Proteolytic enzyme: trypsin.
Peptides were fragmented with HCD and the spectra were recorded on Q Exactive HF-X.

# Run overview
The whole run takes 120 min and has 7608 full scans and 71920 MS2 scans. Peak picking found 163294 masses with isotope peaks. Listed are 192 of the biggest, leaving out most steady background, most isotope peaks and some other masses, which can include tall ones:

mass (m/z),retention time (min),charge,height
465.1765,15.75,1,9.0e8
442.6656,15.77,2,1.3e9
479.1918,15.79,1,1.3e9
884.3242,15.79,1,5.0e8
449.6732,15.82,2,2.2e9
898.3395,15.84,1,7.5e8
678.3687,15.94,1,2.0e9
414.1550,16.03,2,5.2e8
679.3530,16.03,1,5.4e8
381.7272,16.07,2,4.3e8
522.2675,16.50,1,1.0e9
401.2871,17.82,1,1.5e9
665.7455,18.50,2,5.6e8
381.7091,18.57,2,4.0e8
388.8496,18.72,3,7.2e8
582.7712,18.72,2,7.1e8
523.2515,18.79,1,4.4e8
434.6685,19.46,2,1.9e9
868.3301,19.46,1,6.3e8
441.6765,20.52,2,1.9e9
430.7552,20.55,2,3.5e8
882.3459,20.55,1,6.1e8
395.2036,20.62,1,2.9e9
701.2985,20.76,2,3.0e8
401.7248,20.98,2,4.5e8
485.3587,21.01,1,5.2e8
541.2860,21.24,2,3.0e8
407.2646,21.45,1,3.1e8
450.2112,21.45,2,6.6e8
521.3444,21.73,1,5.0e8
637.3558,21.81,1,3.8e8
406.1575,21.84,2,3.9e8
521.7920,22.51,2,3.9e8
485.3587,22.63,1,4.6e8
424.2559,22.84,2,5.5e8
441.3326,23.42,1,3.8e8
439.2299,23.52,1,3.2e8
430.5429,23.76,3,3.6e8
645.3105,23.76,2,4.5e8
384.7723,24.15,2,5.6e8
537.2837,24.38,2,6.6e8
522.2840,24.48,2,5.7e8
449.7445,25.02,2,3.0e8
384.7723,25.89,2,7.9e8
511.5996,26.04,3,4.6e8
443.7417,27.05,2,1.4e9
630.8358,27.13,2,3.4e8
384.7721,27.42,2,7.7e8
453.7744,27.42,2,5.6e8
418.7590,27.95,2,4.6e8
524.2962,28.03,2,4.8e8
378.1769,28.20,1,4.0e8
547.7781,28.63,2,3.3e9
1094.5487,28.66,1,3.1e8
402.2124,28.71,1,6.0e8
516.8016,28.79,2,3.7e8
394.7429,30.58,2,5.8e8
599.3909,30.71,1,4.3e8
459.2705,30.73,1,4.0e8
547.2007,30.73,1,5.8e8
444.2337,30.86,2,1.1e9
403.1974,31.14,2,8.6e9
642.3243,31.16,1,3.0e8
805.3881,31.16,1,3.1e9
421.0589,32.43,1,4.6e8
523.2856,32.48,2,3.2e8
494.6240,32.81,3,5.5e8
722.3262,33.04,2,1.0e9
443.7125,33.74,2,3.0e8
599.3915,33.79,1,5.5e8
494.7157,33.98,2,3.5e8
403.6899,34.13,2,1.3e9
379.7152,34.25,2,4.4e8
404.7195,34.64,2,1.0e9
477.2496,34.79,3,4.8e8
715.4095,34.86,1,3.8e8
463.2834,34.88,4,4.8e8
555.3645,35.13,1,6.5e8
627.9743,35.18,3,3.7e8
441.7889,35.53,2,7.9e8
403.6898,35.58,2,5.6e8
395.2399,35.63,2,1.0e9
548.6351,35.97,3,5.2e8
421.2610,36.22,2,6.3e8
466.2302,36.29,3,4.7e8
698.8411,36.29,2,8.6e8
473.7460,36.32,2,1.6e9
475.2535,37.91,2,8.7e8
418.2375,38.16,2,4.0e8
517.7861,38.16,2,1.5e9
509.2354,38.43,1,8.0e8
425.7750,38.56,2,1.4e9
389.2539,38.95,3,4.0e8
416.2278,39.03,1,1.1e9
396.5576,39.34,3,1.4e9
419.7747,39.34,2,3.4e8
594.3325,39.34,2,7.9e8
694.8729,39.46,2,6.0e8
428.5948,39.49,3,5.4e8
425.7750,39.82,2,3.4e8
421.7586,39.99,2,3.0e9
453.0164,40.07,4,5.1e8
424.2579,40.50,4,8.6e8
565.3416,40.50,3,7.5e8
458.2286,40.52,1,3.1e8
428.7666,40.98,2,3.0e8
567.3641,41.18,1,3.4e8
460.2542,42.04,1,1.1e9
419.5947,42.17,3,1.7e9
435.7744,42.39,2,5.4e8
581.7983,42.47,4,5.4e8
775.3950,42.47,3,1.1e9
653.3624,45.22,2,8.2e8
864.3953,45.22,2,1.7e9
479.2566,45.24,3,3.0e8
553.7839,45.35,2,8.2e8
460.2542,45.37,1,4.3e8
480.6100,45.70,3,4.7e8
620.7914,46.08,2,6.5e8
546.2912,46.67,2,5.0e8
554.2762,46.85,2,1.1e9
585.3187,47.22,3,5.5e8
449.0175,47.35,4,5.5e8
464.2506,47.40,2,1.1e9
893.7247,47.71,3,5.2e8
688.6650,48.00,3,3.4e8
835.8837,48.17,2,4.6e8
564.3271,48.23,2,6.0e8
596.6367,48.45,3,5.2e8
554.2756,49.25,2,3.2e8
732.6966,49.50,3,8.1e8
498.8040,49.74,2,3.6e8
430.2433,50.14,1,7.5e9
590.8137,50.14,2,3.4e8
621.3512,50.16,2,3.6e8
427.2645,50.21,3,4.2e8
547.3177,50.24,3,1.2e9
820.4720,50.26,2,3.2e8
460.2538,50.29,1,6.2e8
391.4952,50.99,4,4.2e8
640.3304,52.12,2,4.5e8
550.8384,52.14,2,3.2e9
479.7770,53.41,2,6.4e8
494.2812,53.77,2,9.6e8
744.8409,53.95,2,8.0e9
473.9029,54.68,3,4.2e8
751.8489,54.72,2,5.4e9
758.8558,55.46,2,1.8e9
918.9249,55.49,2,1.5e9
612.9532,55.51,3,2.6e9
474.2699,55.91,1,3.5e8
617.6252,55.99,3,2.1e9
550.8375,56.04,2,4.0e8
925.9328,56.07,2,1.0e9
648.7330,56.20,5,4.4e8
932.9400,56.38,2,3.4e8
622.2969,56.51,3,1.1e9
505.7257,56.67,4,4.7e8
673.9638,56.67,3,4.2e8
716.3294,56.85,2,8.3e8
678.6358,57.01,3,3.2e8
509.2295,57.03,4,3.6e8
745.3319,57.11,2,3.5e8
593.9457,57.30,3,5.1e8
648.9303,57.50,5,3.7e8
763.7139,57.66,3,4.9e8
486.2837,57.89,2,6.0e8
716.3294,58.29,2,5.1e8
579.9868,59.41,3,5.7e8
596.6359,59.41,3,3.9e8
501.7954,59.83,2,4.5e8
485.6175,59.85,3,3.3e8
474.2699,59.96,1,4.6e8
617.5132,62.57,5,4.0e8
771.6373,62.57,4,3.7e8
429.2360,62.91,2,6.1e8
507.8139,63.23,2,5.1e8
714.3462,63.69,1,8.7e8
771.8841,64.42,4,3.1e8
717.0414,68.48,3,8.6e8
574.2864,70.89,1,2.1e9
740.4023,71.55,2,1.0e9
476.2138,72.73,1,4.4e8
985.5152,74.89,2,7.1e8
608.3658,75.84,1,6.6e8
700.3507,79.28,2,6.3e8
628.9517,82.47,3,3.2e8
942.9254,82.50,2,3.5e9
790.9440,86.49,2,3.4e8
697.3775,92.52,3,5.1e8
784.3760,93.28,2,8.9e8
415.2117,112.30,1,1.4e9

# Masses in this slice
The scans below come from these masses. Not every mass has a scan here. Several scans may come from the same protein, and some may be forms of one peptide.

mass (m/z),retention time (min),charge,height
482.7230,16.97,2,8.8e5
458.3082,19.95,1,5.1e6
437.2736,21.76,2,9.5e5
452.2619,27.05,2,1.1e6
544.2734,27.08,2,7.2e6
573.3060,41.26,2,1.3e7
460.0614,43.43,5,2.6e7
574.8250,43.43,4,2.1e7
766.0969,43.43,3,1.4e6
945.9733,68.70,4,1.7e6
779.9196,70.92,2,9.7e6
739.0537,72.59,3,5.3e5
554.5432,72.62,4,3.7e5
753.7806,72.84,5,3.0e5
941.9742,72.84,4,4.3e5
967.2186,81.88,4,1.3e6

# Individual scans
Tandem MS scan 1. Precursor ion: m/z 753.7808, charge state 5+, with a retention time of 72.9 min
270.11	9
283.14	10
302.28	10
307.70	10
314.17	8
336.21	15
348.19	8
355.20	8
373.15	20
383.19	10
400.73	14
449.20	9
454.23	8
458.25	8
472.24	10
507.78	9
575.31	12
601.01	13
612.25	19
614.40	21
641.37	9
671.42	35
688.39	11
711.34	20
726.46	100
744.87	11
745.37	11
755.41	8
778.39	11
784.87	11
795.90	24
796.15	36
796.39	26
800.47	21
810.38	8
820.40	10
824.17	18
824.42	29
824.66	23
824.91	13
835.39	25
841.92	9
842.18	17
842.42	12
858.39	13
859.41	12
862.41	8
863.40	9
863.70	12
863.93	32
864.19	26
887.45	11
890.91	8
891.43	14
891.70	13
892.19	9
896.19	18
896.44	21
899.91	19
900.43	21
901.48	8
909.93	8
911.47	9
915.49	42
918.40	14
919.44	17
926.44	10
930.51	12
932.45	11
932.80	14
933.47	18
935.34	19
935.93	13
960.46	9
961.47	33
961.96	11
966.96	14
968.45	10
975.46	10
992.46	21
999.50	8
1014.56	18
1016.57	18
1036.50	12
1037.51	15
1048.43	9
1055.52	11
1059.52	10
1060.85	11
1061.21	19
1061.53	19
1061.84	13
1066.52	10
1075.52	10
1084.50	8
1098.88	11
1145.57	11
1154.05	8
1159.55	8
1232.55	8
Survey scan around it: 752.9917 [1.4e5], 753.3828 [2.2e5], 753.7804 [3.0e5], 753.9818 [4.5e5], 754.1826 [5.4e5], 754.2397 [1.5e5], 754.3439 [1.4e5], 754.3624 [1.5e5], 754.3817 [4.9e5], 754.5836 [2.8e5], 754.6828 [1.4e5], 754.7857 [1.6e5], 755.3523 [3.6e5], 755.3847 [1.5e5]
Ions assigned: 915.49: y8; 671.42: y6; 824.42: b9-NH3; 614.40: y5; 800.47: y7; 1014.56: y9; 336.21: y6^2; 400.73: y7^2; 601.01: y16^3; 859.41: b17-NH3^2; 1060.85: y29^3; 745.37: b21^3; 778.39: b22^3; 383.19: b4-H2O; 307.70: y5^2; 472.24: b5; 507.78: y9^2; 454.23: b5-H2O; 314.17: b3; 458.25: y8^2
Candidate sequences:
* ALESAIANAEHNEGLDVDDLRVSTVMVDEGPTLKR 90%

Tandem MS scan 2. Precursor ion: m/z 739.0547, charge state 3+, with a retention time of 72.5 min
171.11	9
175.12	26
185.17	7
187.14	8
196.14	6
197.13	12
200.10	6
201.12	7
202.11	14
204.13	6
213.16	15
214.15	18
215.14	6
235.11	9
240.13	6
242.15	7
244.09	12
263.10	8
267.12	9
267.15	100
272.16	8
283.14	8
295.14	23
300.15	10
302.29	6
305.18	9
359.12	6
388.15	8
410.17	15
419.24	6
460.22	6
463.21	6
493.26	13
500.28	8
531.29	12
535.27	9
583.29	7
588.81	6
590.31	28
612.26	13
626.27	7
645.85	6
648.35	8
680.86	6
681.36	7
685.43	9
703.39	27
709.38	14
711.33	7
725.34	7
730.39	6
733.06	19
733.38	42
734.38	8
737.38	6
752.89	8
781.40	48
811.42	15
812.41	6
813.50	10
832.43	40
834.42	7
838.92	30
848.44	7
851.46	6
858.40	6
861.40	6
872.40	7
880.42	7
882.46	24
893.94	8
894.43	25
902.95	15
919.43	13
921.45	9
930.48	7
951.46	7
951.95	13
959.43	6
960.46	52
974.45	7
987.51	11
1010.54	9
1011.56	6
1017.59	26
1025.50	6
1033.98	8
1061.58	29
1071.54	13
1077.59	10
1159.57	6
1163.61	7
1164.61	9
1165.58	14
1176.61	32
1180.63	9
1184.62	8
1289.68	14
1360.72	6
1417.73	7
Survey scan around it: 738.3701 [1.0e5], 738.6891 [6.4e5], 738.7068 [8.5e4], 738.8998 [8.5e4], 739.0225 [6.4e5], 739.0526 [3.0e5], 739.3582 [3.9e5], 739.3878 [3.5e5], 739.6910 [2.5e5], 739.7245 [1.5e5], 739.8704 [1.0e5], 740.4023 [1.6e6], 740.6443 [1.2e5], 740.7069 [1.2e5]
Ions assigned: 733.38: precursor-NH3^3; 832.43: b14-NH3^2; 882.46: y8; 733.06: precursor-H2O^3; 214.15: a2; 811.42: y7; 987.51: y17^2; 535.27: y5; 305.18: y3; 1010.54: y9; 648.35: y6; 974.45: b8-NH3; 242.15: b2; 204.13: y2
Candidate sequences:
* QIDYKDLDTLKAYITETGK 90%
Further peaks fit a co-eluting peptide: FFDQDGSGAIDTKELGNIMR [z=3] - 175.12: y1; 295.14: b2; 410.17: b3; 590.31: y5; 703.39: y6; 1061.58: y9; 1176.61: y10; 1289.68: y11; 1360.72: y12

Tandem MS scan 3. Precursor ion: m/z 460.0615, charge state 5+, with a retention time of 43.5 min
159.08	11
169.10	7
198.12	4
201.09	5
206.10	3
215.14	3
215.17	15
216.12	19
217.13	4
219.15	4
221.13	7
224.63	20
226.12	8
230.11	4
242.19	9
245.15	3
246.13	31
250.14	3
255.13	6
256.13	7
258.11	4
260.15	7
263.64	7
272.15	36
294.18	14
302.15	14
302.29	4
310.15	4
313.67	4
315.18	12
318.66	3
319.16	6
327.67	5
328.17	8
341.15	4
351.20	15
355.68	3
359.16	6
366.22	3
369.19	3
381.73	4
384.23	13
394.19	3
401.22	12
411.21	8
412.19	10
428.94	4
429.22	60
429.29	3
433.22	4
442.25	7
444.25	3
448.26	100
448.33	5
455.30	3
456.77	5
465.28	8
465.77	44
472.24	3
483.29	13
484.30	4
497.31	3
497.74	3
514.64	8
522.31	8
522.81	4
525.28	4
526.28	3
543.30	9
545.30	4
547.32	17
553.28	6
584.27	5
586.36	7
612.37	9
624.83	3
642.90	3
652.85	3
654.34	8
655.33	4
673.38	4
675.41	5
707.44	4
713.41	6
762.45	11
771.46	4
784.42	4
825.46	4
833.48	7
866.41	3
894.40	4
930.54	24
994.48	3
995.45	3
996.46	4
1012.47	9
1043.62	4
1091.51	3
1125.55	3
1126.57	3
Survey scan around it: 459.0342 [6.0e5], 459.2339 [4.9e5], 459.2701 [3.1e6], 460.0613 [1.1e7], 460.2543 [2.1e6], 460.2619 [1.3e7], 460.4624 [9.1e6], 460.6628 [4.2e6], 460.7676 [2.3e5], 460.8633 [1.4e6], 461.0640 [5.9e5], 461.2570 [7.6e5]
Ions assigned: 448.26: y4; 429.22: b4; 465.77: y9^2; 930.54: y9; 224.63: y4^2; 216.12: y4-NH3^2; 547.32: y5; 351.20: y3; 294.18: y2; 302.15: int. PGF; 483.29: int. PASKV; 315.18: b3; 401.22: a4; 159.08: b2; 762.45: y7; 412.19: b4-NH3; 242.19: int. IK; 1012.47: b10; 226.12: int. PQ; 654.34: b6; 411.21: b4-H2O; 522.31: y10^2; 514.64: y15^3; 328.17: int. GRN; 586.36: y11^2; 256.13: int. PAS; 169.10: int. PA; 263.64: b5^2; 833.48: y8; 359.16: int. TGAE; 255.13: b5-NH3^2; 319.16: b6-NH3^2; 713.41: y20^3; 327.67: b6^2; 456.77: y9-H2O^2; 201.09: int. AE; 675.41: y6; 433.22: b9-H2O^2; 258.11: int. GAE; 230.11: int. QT; 771.46: y15^2; 707.44: y13^2; 1043.62: y10; 198.12: int. PQ-CO; 381.73: y7^2; 428.94: y12^3; 996.46: b10-NH3 M+1; 318.66: b6-H2O^2; 526.28: b5; 642.90: y12^2; 369.19: b7-H2O^2; 994.48: b10-H2O; 995.45: b10-NH3; 1125.55: b11; 497.74: b10-H2O^2; 866.41: b9-NH3
Candidate sequences:
* TGRNPQTGAEIKIPASKVPGFK 99%

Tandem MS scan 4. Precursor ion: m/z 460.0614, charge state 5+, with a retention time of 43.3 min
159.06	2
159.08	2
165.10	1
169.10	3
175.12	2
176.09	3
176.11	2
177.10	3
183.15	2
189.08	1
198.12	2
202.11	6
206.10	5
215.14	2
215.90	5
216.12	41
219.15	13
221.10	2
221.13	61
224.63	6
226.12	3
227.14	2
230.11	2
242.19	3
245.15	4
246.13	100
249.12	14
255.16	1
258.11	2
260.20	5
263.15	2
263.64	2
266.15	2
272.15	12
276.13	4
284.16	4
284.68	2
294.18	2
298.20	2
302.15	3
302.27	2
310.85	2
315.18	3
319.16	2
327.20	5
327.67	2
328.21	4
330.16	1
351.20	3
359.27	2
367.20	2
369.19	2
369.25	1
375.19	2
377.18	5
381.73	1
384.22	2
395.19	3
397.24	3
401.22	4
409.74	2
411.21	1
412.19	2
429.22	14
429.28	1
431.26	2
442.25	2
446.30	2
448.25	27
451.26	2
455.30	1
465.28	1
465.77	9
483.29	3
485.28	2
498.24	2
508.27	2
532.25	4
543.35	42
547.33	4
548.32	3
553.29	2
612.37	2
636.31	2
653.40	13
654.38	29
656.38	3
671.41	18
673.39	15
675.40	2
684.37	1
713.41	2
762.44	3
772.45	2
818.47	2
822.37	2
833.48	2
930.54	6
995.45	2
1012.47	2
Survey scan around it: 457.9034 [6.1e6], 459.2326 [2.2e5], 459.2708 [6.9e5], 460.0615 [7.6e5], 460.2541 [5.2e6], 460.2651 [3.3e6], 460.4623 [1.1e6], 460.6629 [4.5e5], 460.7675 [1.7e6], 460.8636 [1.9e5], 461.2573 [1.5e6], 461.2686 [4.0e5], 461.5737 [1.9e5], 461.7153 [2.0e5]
The same precursor as scan 3 and at about the same time. Recurring here: that scan's y4^2, y5, y7, y7^2, y8, y9, y9^2 and y20^3.
Ions assigned: 448.25: y4; 429.22: b4; 465.77: y9^2; 930.54: y9; 224.63: y4^2; 401.22: a4; 547.33: y5; 351.20: y3; 762.44: y7; 548.32: y16^3; 315.18: b3; 327.67: b6^2; 294.18: y2; 159.08: b2; 319.16: b6-NH3^2; 1012.47: b10; 833.48: y8; 636.31: b6-H2O; 995.45: b10-NH3; 176.11: y3^2; 713.41: y20^3; 263.64: b5^2; 310.85: y9^3; 369.19: b7-H2O^2; 412.19: b4-NH3; 381.73: y7^2; 411.21: b4-H2O
Candidate sequences:
* TGRNPQTGAEIKIPASKVPGFK 99%
Further peaks fit a co-eluting peptide: TFQPSVLK [z=2] - 249.12: b2; 260.20: y2; 359.27: y3; 377.18: b3; 446.30: y4; 543.35: y5; 671.41: y6; 818.47: y7

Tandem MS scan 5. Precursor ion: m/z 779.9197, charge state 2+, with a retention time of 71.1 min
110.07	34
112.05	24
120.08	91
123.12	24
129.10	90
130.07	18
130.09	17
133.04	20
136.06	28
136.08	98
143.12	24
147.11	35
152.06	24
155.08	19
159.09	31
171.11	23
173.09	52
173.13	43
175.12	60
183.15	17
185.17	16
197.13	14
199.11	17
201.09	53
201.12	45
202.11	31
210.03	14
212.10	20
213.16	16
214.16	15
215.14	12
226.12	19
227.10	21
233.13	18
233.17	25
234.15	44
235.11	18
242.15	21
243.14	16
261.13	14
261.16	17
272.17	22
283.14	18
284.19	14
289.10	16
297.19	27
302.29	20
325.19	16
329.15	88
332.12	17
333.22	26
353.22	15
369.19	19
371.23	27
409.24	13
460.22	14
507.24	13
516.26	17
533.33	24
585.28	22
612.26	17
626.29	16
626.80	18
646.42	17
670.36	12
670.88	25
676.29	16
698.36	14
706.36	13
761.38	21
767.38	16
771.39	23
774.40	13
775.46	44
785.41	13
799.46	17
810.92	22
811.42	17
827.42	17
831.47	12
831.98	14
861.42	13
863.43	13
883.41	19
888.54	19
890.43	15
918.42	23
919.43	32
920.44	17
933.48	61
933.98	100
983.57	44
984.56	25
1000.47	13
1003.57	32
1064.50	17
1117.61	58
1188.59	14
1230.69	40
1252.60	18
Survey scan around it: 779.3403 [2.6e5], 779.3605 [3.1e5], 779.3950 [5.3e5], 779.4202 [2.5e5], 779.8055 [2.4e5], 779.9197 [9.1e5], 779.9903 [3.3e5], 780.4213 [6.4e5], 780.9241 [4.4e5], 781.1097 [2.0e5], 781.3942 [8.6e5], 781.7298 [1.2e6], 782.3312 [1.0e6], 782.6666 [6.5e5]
Ions assigned: 129.10: y1-H2O; 329.15: b3; 1117.61: y10; 201.09: b2; 173.09: a2; 775.46: y7; 234.15: y2; 1230.69: y11; 147.11: y1; 1003.57: y9; 333.22: y3; 670.88: y12-H2O^2; 533.33: y5; 888.54: y8; 130.09: y1-NH3; 646.42: y6
Candidate sequences:
* AEQLNDIELSLVSK 99%

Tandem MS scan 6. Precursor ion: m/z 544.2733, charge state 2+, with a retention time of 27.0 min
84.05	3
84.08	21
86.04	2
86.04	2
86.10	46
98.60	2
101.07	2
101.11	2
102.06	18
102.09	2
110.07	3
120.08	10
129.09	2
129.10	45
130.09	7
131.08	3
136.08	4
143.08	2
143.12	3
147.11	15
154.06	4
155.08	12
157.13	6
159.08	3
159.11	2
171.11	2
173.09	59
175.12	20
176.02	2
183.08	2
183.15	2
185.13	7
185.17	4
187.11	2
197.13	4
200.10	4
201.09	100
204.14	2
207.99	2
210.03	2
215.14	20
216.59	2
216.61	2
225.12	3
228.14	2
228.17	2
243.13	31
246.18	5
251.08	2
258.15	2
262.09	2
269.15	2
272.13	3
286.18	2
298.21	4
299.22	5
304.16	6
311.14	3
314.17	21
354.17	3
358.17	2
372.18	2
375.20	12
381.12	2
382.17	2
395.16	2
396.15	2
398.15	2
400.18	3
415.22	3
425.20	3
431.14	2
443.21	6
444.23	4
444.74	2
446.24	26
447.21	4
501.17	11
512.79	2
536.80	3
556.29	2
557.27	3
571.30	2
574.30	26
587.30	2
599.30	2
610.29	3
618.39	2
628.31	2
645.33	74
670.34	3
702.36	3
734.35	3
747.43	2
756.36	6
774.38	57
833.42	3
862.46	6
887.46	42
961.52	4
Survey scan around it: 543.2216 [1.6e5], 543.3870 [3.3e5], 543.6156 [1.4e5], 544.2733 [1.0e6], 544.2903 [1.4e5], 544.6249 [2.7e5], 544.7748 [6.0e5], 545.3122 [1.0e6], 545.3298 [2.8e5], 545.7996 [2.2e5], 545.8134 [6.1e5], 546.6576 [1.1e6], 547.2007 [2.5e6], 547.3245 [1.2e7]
Ions assigned: 201.09: b2; 645.33: y6; 173.09: a2; 774.38: y7; 86.10: immonium L/I; 887.46: y8; 243.13: int. EL; 574.30: y5; 446.24: y4; 314.17: b3; 215.14: int. EL-CO; 175.12: y1; 102.06: immonium E; 375.20: y3; 304.16: y2; 756.36: y7-H2O; 443.21: b4; 200.10: int. AQ; 444.23: y8^2; 84.05: immonium E-H2O; 225.12: int. EL-H2O; 557.27: y5-NH3; 354.17: int. ELE-H2O; 272.13: int. AAE; 425.20: b4-H2O; 415.22: a4; 143.08: int. AA; 556.29: y5-H2O; 286.18: a3; 101.07: immonium Q; 183.08: b2-H2O; 628.31: y6-NH3; 358.17: y3-NH3; 372.18: int. ELE
Candidate sequences:
* AELEAQAAER 99%

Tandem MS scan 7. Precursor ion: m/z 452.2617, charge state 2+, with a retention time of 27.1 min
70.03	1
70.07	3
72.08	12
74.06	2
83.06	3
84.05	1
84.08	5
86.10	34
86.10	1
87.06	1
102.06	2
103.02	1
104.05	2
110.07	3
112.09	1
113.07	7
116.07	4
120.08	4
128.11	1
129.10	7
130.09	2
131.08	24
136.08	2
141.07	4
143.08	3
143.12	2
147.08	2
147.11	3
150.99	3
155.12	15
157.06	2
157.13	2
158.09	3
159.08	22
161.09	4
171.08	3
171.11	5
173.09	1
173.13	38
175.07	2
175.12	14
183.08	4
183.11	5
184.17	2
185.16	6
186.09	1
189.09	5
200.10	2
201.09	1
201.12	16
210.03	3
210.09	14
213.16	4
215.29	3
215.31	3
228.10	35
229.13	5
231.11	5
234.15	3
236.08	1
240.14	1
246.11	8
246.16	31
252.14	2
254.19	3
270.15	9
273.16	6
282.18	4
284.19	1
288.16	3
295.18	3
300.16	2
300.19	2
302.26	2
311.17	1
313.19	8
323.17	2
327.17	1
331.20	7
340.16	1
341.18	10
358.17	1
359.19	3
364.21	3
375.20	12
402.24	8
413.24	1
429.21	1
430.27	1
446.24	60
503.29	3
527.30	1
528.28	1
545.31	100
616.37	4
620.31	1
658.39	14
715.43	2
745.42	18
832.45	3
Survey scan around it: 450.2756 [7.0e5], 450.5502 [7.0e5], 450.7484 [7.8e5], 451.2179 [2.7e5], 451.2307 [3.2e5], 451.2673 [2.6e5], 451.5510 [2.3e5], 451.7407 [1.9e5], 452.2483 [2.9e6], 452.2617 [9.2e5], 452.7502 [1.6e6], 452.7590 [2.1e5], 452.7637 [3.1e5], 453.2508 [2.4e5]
Ions assigned: 86.10: immonium L/I; 72.08: immonium V; 270.15: b3-H2O; 402.24: y4; 129.10: y1-H2O; 84.08: immonium K-NH3; 189.09: b2; 616.37: y6; 161.09: a2; 288.16: b3; 70.07: immonium P; 503.29: y5; 147.11: y1; 171.08: b2-H2O; 234.15: y2; 715.43: y7; 130.09: y1-NH3; 74.06: immonium T
Candidate sequences:
* STVITPASK 80%
* STVITAPSK 5%
Two adjacent residues could be the other way round.
Further peaks fit a co-eluting peptide: ASSIVAEAR [z=2] - 159.08: b2; 175.12: y1; 246.11: b3; 246.16: y2; 359.19: b4; 375.20: y3; 446.24: y4; 545.31: y5; 658.39: y6; 745.42: y7; 832.45: y8

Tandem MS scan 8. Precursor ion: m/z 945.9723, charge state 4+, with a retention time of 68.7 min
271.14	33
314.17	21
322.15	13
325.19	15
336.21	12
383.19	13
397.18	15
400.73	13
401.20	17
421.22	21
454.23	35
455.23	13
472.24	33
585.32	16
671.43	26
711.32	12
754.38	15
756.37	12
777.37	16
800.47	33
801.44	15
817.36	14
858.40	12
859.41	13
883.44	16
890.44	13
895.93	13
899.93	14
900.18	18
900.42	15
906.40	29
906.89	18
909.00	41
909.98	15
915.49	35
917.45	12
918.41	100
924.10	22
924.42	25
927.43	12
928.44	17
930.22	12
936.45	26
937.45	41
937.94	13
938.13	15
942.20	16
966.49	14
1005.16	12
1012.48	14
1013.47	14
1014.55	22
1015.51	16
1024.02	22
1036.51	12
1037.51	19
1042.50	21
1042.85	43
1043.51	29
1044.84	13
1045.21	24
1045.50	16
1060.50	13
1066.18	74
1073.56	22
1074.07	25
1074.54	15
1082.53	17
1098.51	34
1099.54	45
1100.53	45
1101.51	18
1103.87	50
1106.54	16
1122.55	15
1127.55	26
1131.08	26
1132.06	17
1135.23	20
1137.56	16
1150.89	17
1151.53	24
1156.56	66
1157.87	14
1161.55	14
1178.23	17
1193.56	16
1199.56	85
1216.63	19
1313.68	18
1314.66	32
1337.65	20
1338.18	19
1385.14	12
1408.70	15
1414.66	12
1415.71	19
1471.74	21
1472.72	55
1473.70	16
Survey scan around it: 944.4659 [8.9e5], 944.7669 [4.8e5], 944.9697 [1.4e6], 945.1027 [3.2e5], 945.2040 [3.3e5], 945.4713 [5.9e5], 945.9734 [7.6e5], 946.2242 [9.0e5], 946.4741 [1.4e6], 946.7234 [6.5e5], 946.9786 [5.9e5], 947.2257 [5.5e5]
Against scan 1, this peptide measures about 15.99 Da heavier. The peaks in common include that scan's b3, b5, y6, y6^2, y7, y7^2, y8 and y9. Shifted by that mass, divided by the ion's charge: that scan's y29^3 to 1066.18.
Ions assigned: 1199.56: y33^3; 1066.18: y29^3; 1156.56: y32^3; 1103.87: y30^3; 909.00: y16^2; 915.49: y8; 454.23: b5-H2O; 472.24: b5; 800.47: y7; 1127.55: y31^3; 1131.08: y20^2; 671.43: y6; 1024.02: y18^2; 1073.56: y19^2; 1014.55: y9; 314.17: b3; 1042.50: y28^3; 1337.65: y24^2; 1037.51: b29^3; 900.18: y33^4 M+1; 401.20: b4; 585.32: b6; 1015.51: y18-NH3^2; 1122.55: b32^3; 754.38: y20^3; 966.49: y17^2; 899.93: y33^4; 383.19: b4-H2O; 400.73: y7^2; 859.41: b17-NH3^2; 336.21: y6^2
Candidate sequences:
* ALESAIANAEHNEGLDVDDLRVSTVM[Oxidation]VDEGPTLKR 90%

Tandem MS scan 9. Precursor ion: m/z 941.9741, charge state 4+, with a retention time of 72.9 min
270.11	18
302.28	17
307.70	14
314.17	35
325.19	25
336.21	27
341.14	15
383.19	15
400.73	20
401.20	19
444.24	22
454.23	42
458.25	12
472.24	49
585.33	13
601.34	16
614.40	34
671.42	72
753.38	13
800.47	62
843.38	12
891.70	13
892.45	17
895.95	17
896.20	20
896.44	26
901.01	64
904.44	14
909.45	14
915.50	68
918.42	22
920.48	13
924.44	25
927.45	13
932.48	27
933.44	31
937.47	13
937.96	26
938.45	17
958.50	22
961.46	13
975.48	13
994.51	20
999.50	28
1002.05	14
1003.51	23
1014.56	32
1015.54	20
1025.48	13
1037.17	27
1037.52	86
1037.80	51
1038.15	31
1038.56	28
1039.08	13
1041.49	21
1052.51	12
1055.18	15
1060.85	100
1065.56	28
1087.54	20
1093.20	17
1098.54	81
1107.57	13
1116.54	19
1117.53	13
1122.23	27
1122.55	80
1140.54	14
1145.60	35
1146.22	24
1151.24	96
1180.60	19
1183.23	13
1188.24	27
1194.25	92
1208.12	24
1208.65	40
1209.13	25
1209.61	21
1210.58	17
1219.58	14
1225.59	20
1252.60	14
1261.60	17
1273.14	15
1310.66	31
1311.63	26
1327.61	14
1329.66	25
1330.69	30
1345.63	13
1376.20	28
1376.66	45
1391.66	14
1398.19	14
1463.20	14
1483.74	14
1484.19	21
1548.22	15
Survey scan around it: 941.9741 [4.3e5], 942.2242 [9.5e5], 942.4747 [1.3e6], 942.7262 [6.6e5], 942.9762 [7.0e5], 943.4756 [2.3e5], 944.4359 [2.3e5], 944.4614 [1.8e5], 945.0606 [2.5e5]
Same neutral mass as scan 1, at another charge and at about the same time. Shared peaks include scan 1's y6, y6^2, y7, y7^2, y8, y8^2, y9 and y29^3.
Ions assigned: 1060.85: y29^3; 1151.24: y32^3; 1194.25: y33^3; 1098.54: y30^3; 1122.55: y31^3 M+1; 671.42: y6; 915.50: y8; 901.01: y16^2; 800.47: y7; 472.24: b5; 454.23: b5-H2O; 1145.60: y10; 314.17: b3; 614.40: y5; 1014.56: y9; 1310.66: b25^2; 1065.56: y19^2; 932.48: y25^3; 336.21: y6^2; 1037.17: y28^3; 1122.23: y31^3; 896.44: y33^4 M+2; 1329.66: y24^2; 1208.12: y22^2; 958.50: y17^2; 444.24: a5; 400.73: y7^2; 896.20: y33^4 M+1; 401.20: b4; 1210.58: b23^2; 895.95: y33^4; 383.19: b4-H2O; 1252.60: b24-NH3^2; 307.70: y5^2; 1398.19: y25^2; 1117.53: b21^2; 585.33: b6; 975.48: y26^3; 753.38: b8-NH3; 937.47: precursor-H2O^4; 458.25: y8^2
Candidate sequences:
* ALESAIANAEHNEGLDVDDLRVSTVMVDEGPTLKR 99%

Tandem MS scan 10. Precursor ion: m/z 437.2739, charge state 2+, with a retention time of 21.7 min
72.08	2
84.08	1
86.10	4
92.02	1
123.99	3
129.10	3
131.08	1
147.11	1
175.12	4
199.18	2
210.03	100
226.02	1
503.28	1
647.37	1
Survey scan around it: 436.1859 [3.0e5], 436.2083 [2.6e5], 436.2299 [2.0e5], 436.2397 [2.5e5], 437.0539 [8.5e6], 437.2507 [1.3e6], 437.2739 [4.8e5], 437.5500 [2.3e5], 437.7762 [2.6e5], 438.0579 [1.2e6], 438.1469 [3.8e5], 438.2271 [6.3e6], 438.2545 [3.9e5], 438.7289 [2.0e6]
Ions assigned: 86.10: immonium L/I; 129.10: y1-H2O; 199.18: a2; 72.08: immonium V; 647.37: y6; 147.11: y1; 84.08: immonium K-NH3
Candidate sequences:
* ILTGDKVK 65%
* something else 35%

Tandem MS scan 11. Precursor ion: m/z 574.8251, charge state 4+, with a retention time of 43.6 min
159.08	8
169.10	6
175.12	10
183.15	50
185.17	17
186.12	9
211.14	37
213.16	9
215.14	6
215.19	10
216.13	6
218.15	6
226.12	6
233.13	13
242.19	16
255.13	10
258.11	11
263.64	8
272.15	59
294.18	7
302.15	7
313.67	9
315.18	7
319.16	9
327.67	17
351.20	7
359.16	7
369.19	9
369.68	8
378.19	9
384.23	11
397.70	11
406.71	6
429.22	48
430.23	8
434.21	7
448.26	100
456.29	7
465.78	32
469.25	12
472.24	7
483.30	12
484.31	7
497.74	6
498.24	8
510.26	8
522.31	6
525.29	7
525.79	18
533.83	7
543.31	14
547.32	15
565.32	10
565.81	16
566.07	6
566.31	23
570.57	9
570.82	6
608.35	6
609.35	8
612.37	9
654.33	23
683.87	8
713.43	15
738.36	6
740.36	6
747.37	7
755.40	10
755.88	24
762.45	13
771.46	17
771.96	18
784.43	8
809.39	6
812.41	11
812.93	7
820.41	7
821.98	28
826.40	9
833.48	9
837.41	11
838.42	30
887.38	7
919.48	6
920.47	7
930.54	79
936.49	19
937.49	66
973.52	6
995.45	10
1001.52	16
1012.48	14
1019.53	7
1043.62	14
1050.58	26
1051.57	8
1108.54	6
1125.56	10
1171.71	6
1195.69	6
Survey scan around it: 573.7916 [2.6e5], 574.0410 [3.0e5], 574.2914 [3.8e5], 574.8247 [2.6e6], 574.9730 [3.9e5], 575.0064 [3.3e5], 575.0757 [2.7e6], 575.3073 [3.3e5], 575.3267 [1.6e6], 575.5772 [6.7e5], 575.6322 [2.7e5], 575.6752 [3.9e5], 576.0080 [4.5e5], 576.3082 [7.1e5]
Same neutral mass as scan 3, at another charge and at about the same time. The peaks in common include scan 3's y5, y7, y8, y9, y9^2, y10, y10^2 and y15^2.
Ions assigned: 448.26: y4; 930.54: y9; 183.15: int. IP-CO; 429.22: b4; 211.14: int. IP; 465.78: y9^2; 821.98: y16^2; 654.33: b6; 327.67: b6^2; 771.46: y15^2; 242.19: int. IK; 547.32: y5; 1043.62: y10; 1012.48: b10; 762.45: y7; 483.30: int. PASKV; 258.11: int. GAE; 397.70: b8-H2O^2; 384.23: int. PASK; 812.41: b8; 255.13: b5-NH3^2; 995.45: b10-NH3; 1125.56: b11; 570.57: precursor-NH3^4; 319.16: b6-NH3^2; 833.48: y8; 369.19: b7-H2O^2; 378.19: b7^2; 498.24: b10-NH3^2; 159.08: b2; 683.87: b13^2; 263.64: b5^2; 369.68: b7-NH3^2; 294.18: y2; 302.15: int. PGF; 315.18: b3; 359.16: int. TGAE; 351.20: y3; 1108.54: b11-NH3; 1171.71: y11; 406.71: b8^2; 226.12: int. PQ; 522.31: y10^2; 738.36: b7-NH3; 216.13: int. SK; 570.82: precursor-NH3^4 M+1; 169.10: int. PA; 497.74: b10-H2O^2
Candidate sequences:
* TGRNPQTGAEIKIPASKVPGFK 99%

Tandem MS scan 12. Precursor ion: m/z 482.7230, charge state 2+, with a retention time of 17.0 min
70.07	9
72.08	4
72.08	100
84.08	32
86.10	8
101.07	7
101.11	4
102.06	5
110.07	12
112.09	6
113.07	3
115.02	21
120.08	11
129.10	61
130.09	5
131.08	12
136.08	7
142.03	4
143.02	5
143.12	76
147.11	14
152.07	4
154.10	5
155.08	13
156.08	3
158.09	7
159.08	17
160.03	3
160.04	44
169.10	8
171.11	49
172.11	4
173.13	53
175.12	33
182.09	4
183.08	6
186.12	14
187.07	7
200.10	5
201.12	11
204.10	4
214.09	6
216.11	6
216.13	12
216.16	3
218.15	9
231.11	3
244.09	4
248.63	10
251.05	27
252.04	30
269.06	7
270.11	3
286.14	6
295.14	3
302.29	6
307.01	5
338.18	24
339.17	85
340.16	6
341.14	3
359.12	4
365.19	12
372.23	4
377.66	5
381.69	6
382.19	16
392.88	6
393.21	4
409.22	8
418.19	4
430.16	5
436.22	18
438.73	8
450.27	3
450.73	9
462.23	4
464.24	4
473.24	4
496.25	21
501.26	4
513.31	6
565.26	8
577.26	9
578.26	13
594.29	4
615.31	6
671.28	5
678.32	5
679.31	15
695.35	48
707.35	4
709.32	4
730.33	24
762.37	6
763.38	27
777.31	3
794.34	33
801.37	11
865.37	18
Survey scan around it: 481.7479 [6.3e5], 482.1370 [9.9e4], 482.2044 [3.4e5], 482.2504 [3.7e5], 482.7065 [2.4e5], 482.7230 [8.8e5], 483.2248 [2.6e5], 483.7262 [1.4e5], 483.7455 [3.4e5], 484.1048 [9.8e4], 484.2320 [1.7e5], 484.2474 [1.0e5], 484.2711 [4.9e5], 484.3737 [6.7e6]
Ions assigned: 72.08: immonium V; 143.12: a2; 129.10: y1-H2O; 171.11: b2; 794.34: y7; 84.08: immonium K-NH3; 865.37: y8; 436.22: y4; 679.31: y6; 147.11: y1; 365.19: y3; 201.12: y2-NH3; 218.15: y2; 565.26: y5; 615.31: y6-CH4SO; 286.14: b3; 340.16: y6^2; 430.16: int. ADNE; 102.06: immonium E; 130.09: y1-NH3; 372.23: y4-CH4SO; 101.11: immonium K; 777.31: y7-NH3
Candidate sequences:
* VADNEAM[Oxidation]AK 99%

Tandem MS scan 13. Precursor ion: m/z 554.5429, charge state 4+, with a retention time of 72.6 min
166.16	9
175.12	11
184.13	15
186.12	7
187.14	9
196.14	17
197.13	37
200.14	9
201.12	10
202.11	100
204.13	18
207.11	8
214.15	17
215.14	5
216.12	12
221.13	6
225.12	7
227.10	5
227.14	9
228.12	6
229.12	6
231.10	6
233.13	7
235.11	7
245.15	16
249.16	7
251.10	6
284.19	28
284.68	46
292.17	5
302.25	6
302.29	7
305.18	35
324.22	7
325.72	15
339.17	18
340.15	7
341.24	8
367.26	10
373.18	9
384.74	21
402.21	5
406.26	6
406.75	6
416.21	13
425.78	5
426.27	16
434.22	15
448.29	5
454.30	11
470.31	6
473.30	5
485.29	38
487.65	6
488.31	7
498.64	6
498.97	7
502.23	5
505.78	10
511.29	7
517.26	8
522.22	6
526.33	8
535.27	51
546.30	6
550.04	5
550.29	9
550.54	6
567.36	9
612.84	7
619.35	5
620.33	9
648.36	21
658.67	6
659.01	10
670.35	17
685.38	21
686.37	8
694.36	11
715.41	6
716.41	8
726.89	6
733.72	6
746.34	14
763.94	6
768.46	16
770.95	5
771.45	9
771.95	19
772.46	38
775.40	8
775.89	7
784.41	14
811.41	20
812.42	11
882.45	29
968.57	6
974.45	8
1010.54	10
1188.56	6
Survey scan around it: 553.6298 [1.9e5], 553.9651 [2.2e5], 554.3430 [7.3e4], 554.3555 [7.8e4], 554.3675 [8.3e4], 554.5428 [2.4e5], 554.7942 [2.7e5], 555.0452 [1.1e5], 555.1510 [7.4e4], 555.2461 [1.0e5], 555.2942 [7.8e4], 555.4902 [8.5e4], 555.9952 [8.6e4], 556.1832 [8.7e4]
The same neutral mass as scan 2, at another charge and at about the same time. Shared peaks include scan 2's y2, y3, y5, y6, y7, y8 and y9.
Ions assigned: 535.27: y5; 305.18: y3; 882.45: y8; 648.36: y6; 811.41: y7; 339.17: b3-H2O; 204.13: y2; 670.35: y12^2; 214.15: a2; 434.22: y4; 784.41: b13^2; 746.34: b6-NH3; 416.21: y4-H2O; 694.36: b12-NH3^2; 659.01: y17^3 M+1; 1010.54: y9; 505.78: y9^2; 620.33: y16^3; 373.18: b6-H2O^2; 550.29: precursor-NH3^4; 974.45: b8-NH3; 775.40: b13-H2O^2; 517.26: y5-H2O; 186.12: y2-H2O; 775.89: b13-NH3^2; 612.84: y11^2; 225.12: b2-NH3; 340.15: b3-NH3; 658.67: y17^3; 1188.56: b10-NH3; 726.89: y13^2; 522.22: int. DYKD; 550.54: precursor-NH3^4 M+1; 550.04: precursor-H2O^4; 502.23: b4-H2O
Candidate sequences:
* QIDYKDLDTLKAYITETGK 99%

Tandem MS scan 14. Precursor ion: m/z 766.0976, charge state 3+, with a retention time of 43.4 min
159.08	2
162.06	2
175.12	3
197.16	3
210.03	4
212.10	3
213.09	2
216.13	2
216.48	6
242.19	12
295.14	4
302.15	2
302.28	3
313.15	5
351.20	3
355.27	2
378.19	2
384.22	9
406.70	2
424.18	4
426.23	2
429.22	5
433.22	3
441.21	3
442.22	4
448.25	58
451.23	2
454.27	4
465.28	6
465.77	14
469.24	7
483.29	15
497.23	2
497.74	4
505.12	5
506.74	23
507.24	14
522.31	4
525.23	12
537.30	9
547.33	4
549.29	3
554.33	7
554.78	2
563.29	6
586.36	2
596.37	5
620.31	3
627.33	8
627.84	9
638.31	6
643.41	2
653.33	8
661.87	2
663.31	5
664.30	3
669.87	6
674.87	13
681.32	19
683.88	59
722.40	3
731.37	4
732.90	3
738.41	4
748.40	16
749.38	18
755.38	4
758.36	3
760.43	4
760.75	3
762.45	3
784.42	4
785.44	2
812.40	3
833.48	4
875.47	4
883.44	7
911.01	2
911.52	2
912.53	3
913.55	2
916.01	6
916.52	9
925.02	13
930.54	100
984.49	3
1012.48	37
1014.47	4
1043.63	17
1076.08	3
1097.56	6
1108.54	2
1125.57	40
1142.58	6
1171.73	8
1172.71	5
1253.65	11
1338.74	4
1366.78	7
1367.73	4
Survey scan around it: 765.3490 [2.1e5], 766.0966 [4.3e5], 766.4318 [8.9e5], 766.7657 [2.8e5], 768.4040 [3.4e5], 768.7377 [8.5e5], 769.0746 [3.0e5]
Same neutral mass as scan 3, at another charge and at about the same time. Recurring here: scan 3's y5, y7, y8, y9, y9^2, y10, y10^2 and y11^2.
Ions assigned: 930.54: y9; 683.88: b13^2; 448.25: y4; 1125.57: b11; 1012.48: b10; 506.74: b10^2; 1043.63: y10; 483.29: int. PASKV; 465.77: y9^2; 674.87: b13-H2O^2; 925.02: b18^2; 242.19: int. IK; 1253.65: b12; 916.52: b18-H2O^2 M+1; 627.84: b12^2 M+1; 384.22: int. PASK; 627.33: b12^2; 1171.73: y11; 883.44: b9; 916.01: b18-H2O^2; 563.29: b11^2; 429.22: b4; 522.31: y10^2; 833.48: y8; 442.22: b9^2; 497.74: b10-H2O^2; 755.38: b7; 760.43: precursor-NH3^3; 875.47: b17^2; 547.33: y5; 762.45: y7; 984.49: a10; 433.22: b9-H2O^2; 812.40: b8; 912.53: y9-H2O; 212.10: int. NP; 351.20: y3; 441.21: int. NPQT; 159.08: b2; 1108.54: b11-NH3; 554.78: b11-NH3^2; 406.70: b8^2; 216.13: int. SK; 302.15: int. PGF; 378.19: b7^2; 586.36: y11^2
Candidate sequences:
* TGRNPQTGAEIKIPASKVPGFK 99%

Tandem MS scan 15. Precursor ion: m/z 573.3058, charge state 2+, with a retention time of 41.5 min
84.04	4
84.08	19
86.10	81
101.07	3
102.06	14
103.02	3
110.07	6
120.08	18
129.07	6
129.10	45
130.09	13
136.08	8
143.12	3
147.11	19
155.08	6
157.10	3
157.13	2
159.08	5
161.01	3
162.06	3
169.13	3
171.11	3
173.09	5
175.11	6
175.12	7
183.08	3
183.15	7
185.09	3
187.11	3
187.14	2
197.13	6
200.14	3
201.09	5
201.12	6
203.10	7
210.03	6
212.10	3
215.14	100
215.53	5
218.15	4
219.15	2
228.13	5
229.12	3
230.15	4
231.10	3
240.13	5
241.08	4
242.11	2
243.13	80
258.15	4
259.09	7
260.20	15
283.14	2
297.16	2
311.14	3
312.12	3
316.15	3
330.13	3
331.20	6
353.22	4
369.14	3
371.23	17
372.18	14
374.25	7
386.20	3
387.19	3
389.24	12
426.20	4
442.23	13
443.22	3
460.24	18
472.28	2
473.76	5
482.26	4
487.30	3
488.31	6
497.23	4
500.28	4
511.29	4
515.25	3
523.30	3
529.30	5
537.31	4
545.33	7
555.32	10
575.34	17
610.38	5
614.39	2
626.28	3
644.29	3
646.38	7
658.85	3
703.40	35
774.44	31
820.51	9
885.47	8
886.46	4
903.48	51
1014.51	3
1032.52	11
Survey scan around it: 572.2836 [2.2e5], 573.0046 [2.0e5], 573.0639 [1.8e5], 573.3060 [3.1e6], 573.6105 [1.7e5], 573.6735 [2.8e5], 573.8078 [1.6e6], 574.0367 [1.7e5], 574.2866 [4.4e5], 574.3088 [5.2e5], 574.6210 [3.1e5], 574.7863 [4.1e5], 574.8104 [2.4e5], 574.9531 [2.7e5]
Ions assigned: 215.14: a2; 86.10: immonium L/I; 243.13: b2; 903.48: y9; 129.10: y1-H2O; 703.40: y7; 774.44: y8; 84.08: immonium K-NH3; 147.11: y1; 575.34: y5; 371.23: y3-H2O; 260.20: y2; 102.06: immonium E; 372.18: b3; 130.09: y1-NH3; 389.24: y3; 1032.52: y10; 885.47: y9-H2O; 646.38: y6; 259.09: int. EE; 201.12: int. VE-CO; 488.31: y4; 129.07: int. AG; 240.13: int. ASV-H2O; 159.08: int. AS; 173.09: int. EA-CO; 201.09: int. EA; 241.08: int. EE-H2O; 258.15: int. ASV; 84.04: immonium E-H2O; 231.10: int. EE-CO; 183.08: int. EA-H2O; 1014.51: y10-H2O; 101.07: int. AG-CO; 316.15: int. SVE; 330.13: int. EEA; 312.12: int. EEA-H2O; 187.11: int. SV; 229.12: int. VE; 387.19: int. ASVE
Candidate sequences:
* LEEAGASVELK 99%

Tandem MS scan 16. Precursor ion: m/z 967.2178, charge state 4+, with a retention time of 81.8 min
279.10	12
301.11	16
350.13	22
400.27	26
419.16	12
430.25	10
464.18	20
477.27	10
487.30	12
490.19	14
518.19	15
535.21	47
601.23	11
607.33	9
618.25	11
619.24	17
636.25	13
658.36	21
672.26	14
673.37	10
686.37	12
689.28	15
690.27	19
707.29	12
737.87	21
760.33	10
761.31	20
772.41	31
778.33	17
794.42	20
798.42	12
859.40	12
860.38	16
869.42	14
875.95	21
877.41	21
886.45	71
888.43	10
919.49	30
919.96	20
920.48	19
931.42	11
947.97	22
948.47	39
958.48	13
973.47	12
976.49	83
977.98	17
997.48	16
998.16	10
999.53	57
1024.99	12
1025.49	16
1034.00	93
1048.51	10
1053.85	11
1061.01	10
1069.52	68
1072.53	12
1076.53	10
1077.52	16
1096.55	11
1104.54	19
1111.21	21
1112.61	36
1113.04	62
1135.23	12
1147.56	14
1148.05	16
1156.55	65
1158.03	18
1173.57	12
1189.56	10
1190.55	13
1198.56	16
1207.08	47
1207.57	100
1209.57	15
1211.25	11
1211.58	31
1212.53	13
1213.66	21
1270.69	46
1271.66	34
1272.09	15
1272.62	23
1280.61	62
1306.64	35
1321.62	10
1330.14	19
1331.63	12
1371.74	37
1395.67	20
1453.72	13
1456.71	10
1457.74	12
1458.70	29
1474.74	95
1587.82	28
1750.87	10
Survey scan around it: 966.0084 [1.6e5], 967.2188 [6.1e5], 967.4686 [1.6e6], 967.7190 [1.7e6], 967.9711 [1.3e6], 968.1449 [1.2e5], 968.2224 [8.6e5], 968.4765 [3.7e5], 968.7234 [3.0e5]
Ions assigned: 1207.57: b12; 1474.74: y14; 1034.00: y20^2; 976.49: y19^2; 886.45: y8; 1069.52: y21^2; 1156.55: y23^2; 1113.04: y22^2; 1280.61: y25^2; 999.53: y9; 1207.08: y24^2; 535.21: b5; 1270.69: y12; 948.47: y18^2 M+1; 1371.74: y13; 1112.61: y10; 1306.64: b13; 1211.58: y36^3 M+1; 772.41: y7; 1587.82: y15; 400.27: y3; 350.13: b3; 947.97: y18^2; 875.95: y16^2; 1213.66: y11; 1111.21: y33^3; 658.36: y6; 737.87: y14^2; 877.41: b9; 794.42: y15^2; 761.31: b8-NH3; 1395.67: y27^2; 464.18: b4; 690.27: b7-NH3; 1330.14: y26^2; 1104.54: y22-NH3^2; 778.33: b8; 619.24: b6-NH3; 301.11: int. DNA; 1077.52: y32^3; 1148.05: y23-NH3^2; 1025.49: y20-NH3^2; 860.38: b9-NH3; 1198.56: y24-NH3^2; 689.28: b7-H2O; 1272.09: y25-NH3^2; 518.19: b5-NH3; 1147.56: y23-H2O^2; 869.42: y8-NH3; 1190.55: b12-NH3; 636.25: b6; 1453.72: b14; 1457.74: y14-NH3; 487.30: y4; 859.40: b9-H2O; 707.29: b7; 279.10: int. YD; 1024.99: y20-H2O^2; 686.37: y13^2; 973.47: y28^3; 1211.25: y36^3; 618.25: b6-H2O; 1053.85: y31^3; 931.42: b10-NH3; 1076.53: b11; 1750.87: y16; 1189.56: b12-H2O; 1456.71: y14-H2O; 430.25: int. VAKM; 1061.01: y21-NH3^2; 1321.62: y26-NH3^2; 760.33: b8-H2O; 607.33: y11^2
Candidate sequences:
* AYDNATAAVAKMVFTSSADGGSYICTGTLLNNGNSPKR 99%

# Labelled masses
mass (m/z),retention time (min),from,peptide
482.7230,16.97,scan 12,VADNEAM[Oxidation]AK
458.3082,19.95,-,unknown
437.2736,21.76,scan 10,ILTGDKVK (uncertain)
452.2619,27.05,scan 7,STVITPASK (uncertain)
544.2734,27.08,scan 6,AELEAQAAER
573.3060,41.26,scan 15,LEEAGASVELK
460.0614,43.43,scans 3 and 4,TGRNPQTGAEIKIPASKVPGFK
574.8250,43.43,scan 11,TGRNPQTGAEIKIPASKVPGFK
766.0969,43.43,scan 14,TGRNPQTGAEIKIPASKVPGFK
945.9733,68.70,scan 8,ALESAIANAEHNEGLDVDDLRVSTVM[Oxidation]VDEGPTLKR
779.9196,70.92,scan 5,AEQLNDIELSLVSK
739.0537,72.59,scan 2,QIDYKDLDTLKAYITETGK
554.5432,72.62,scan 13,QIDYKDLDTLKAYITETGK
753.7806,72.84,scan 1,ALESAIANAEHNEGLDVDDLRVSTVMVDEGPTLKR
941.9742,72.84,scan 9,ALESAIANAEHNEGLDVDDLRVSTVMVDEGPTLKR
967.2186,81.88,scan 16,AYDNATAAVAKMVFTSSADGGSYICTGTLLNNGNSPKR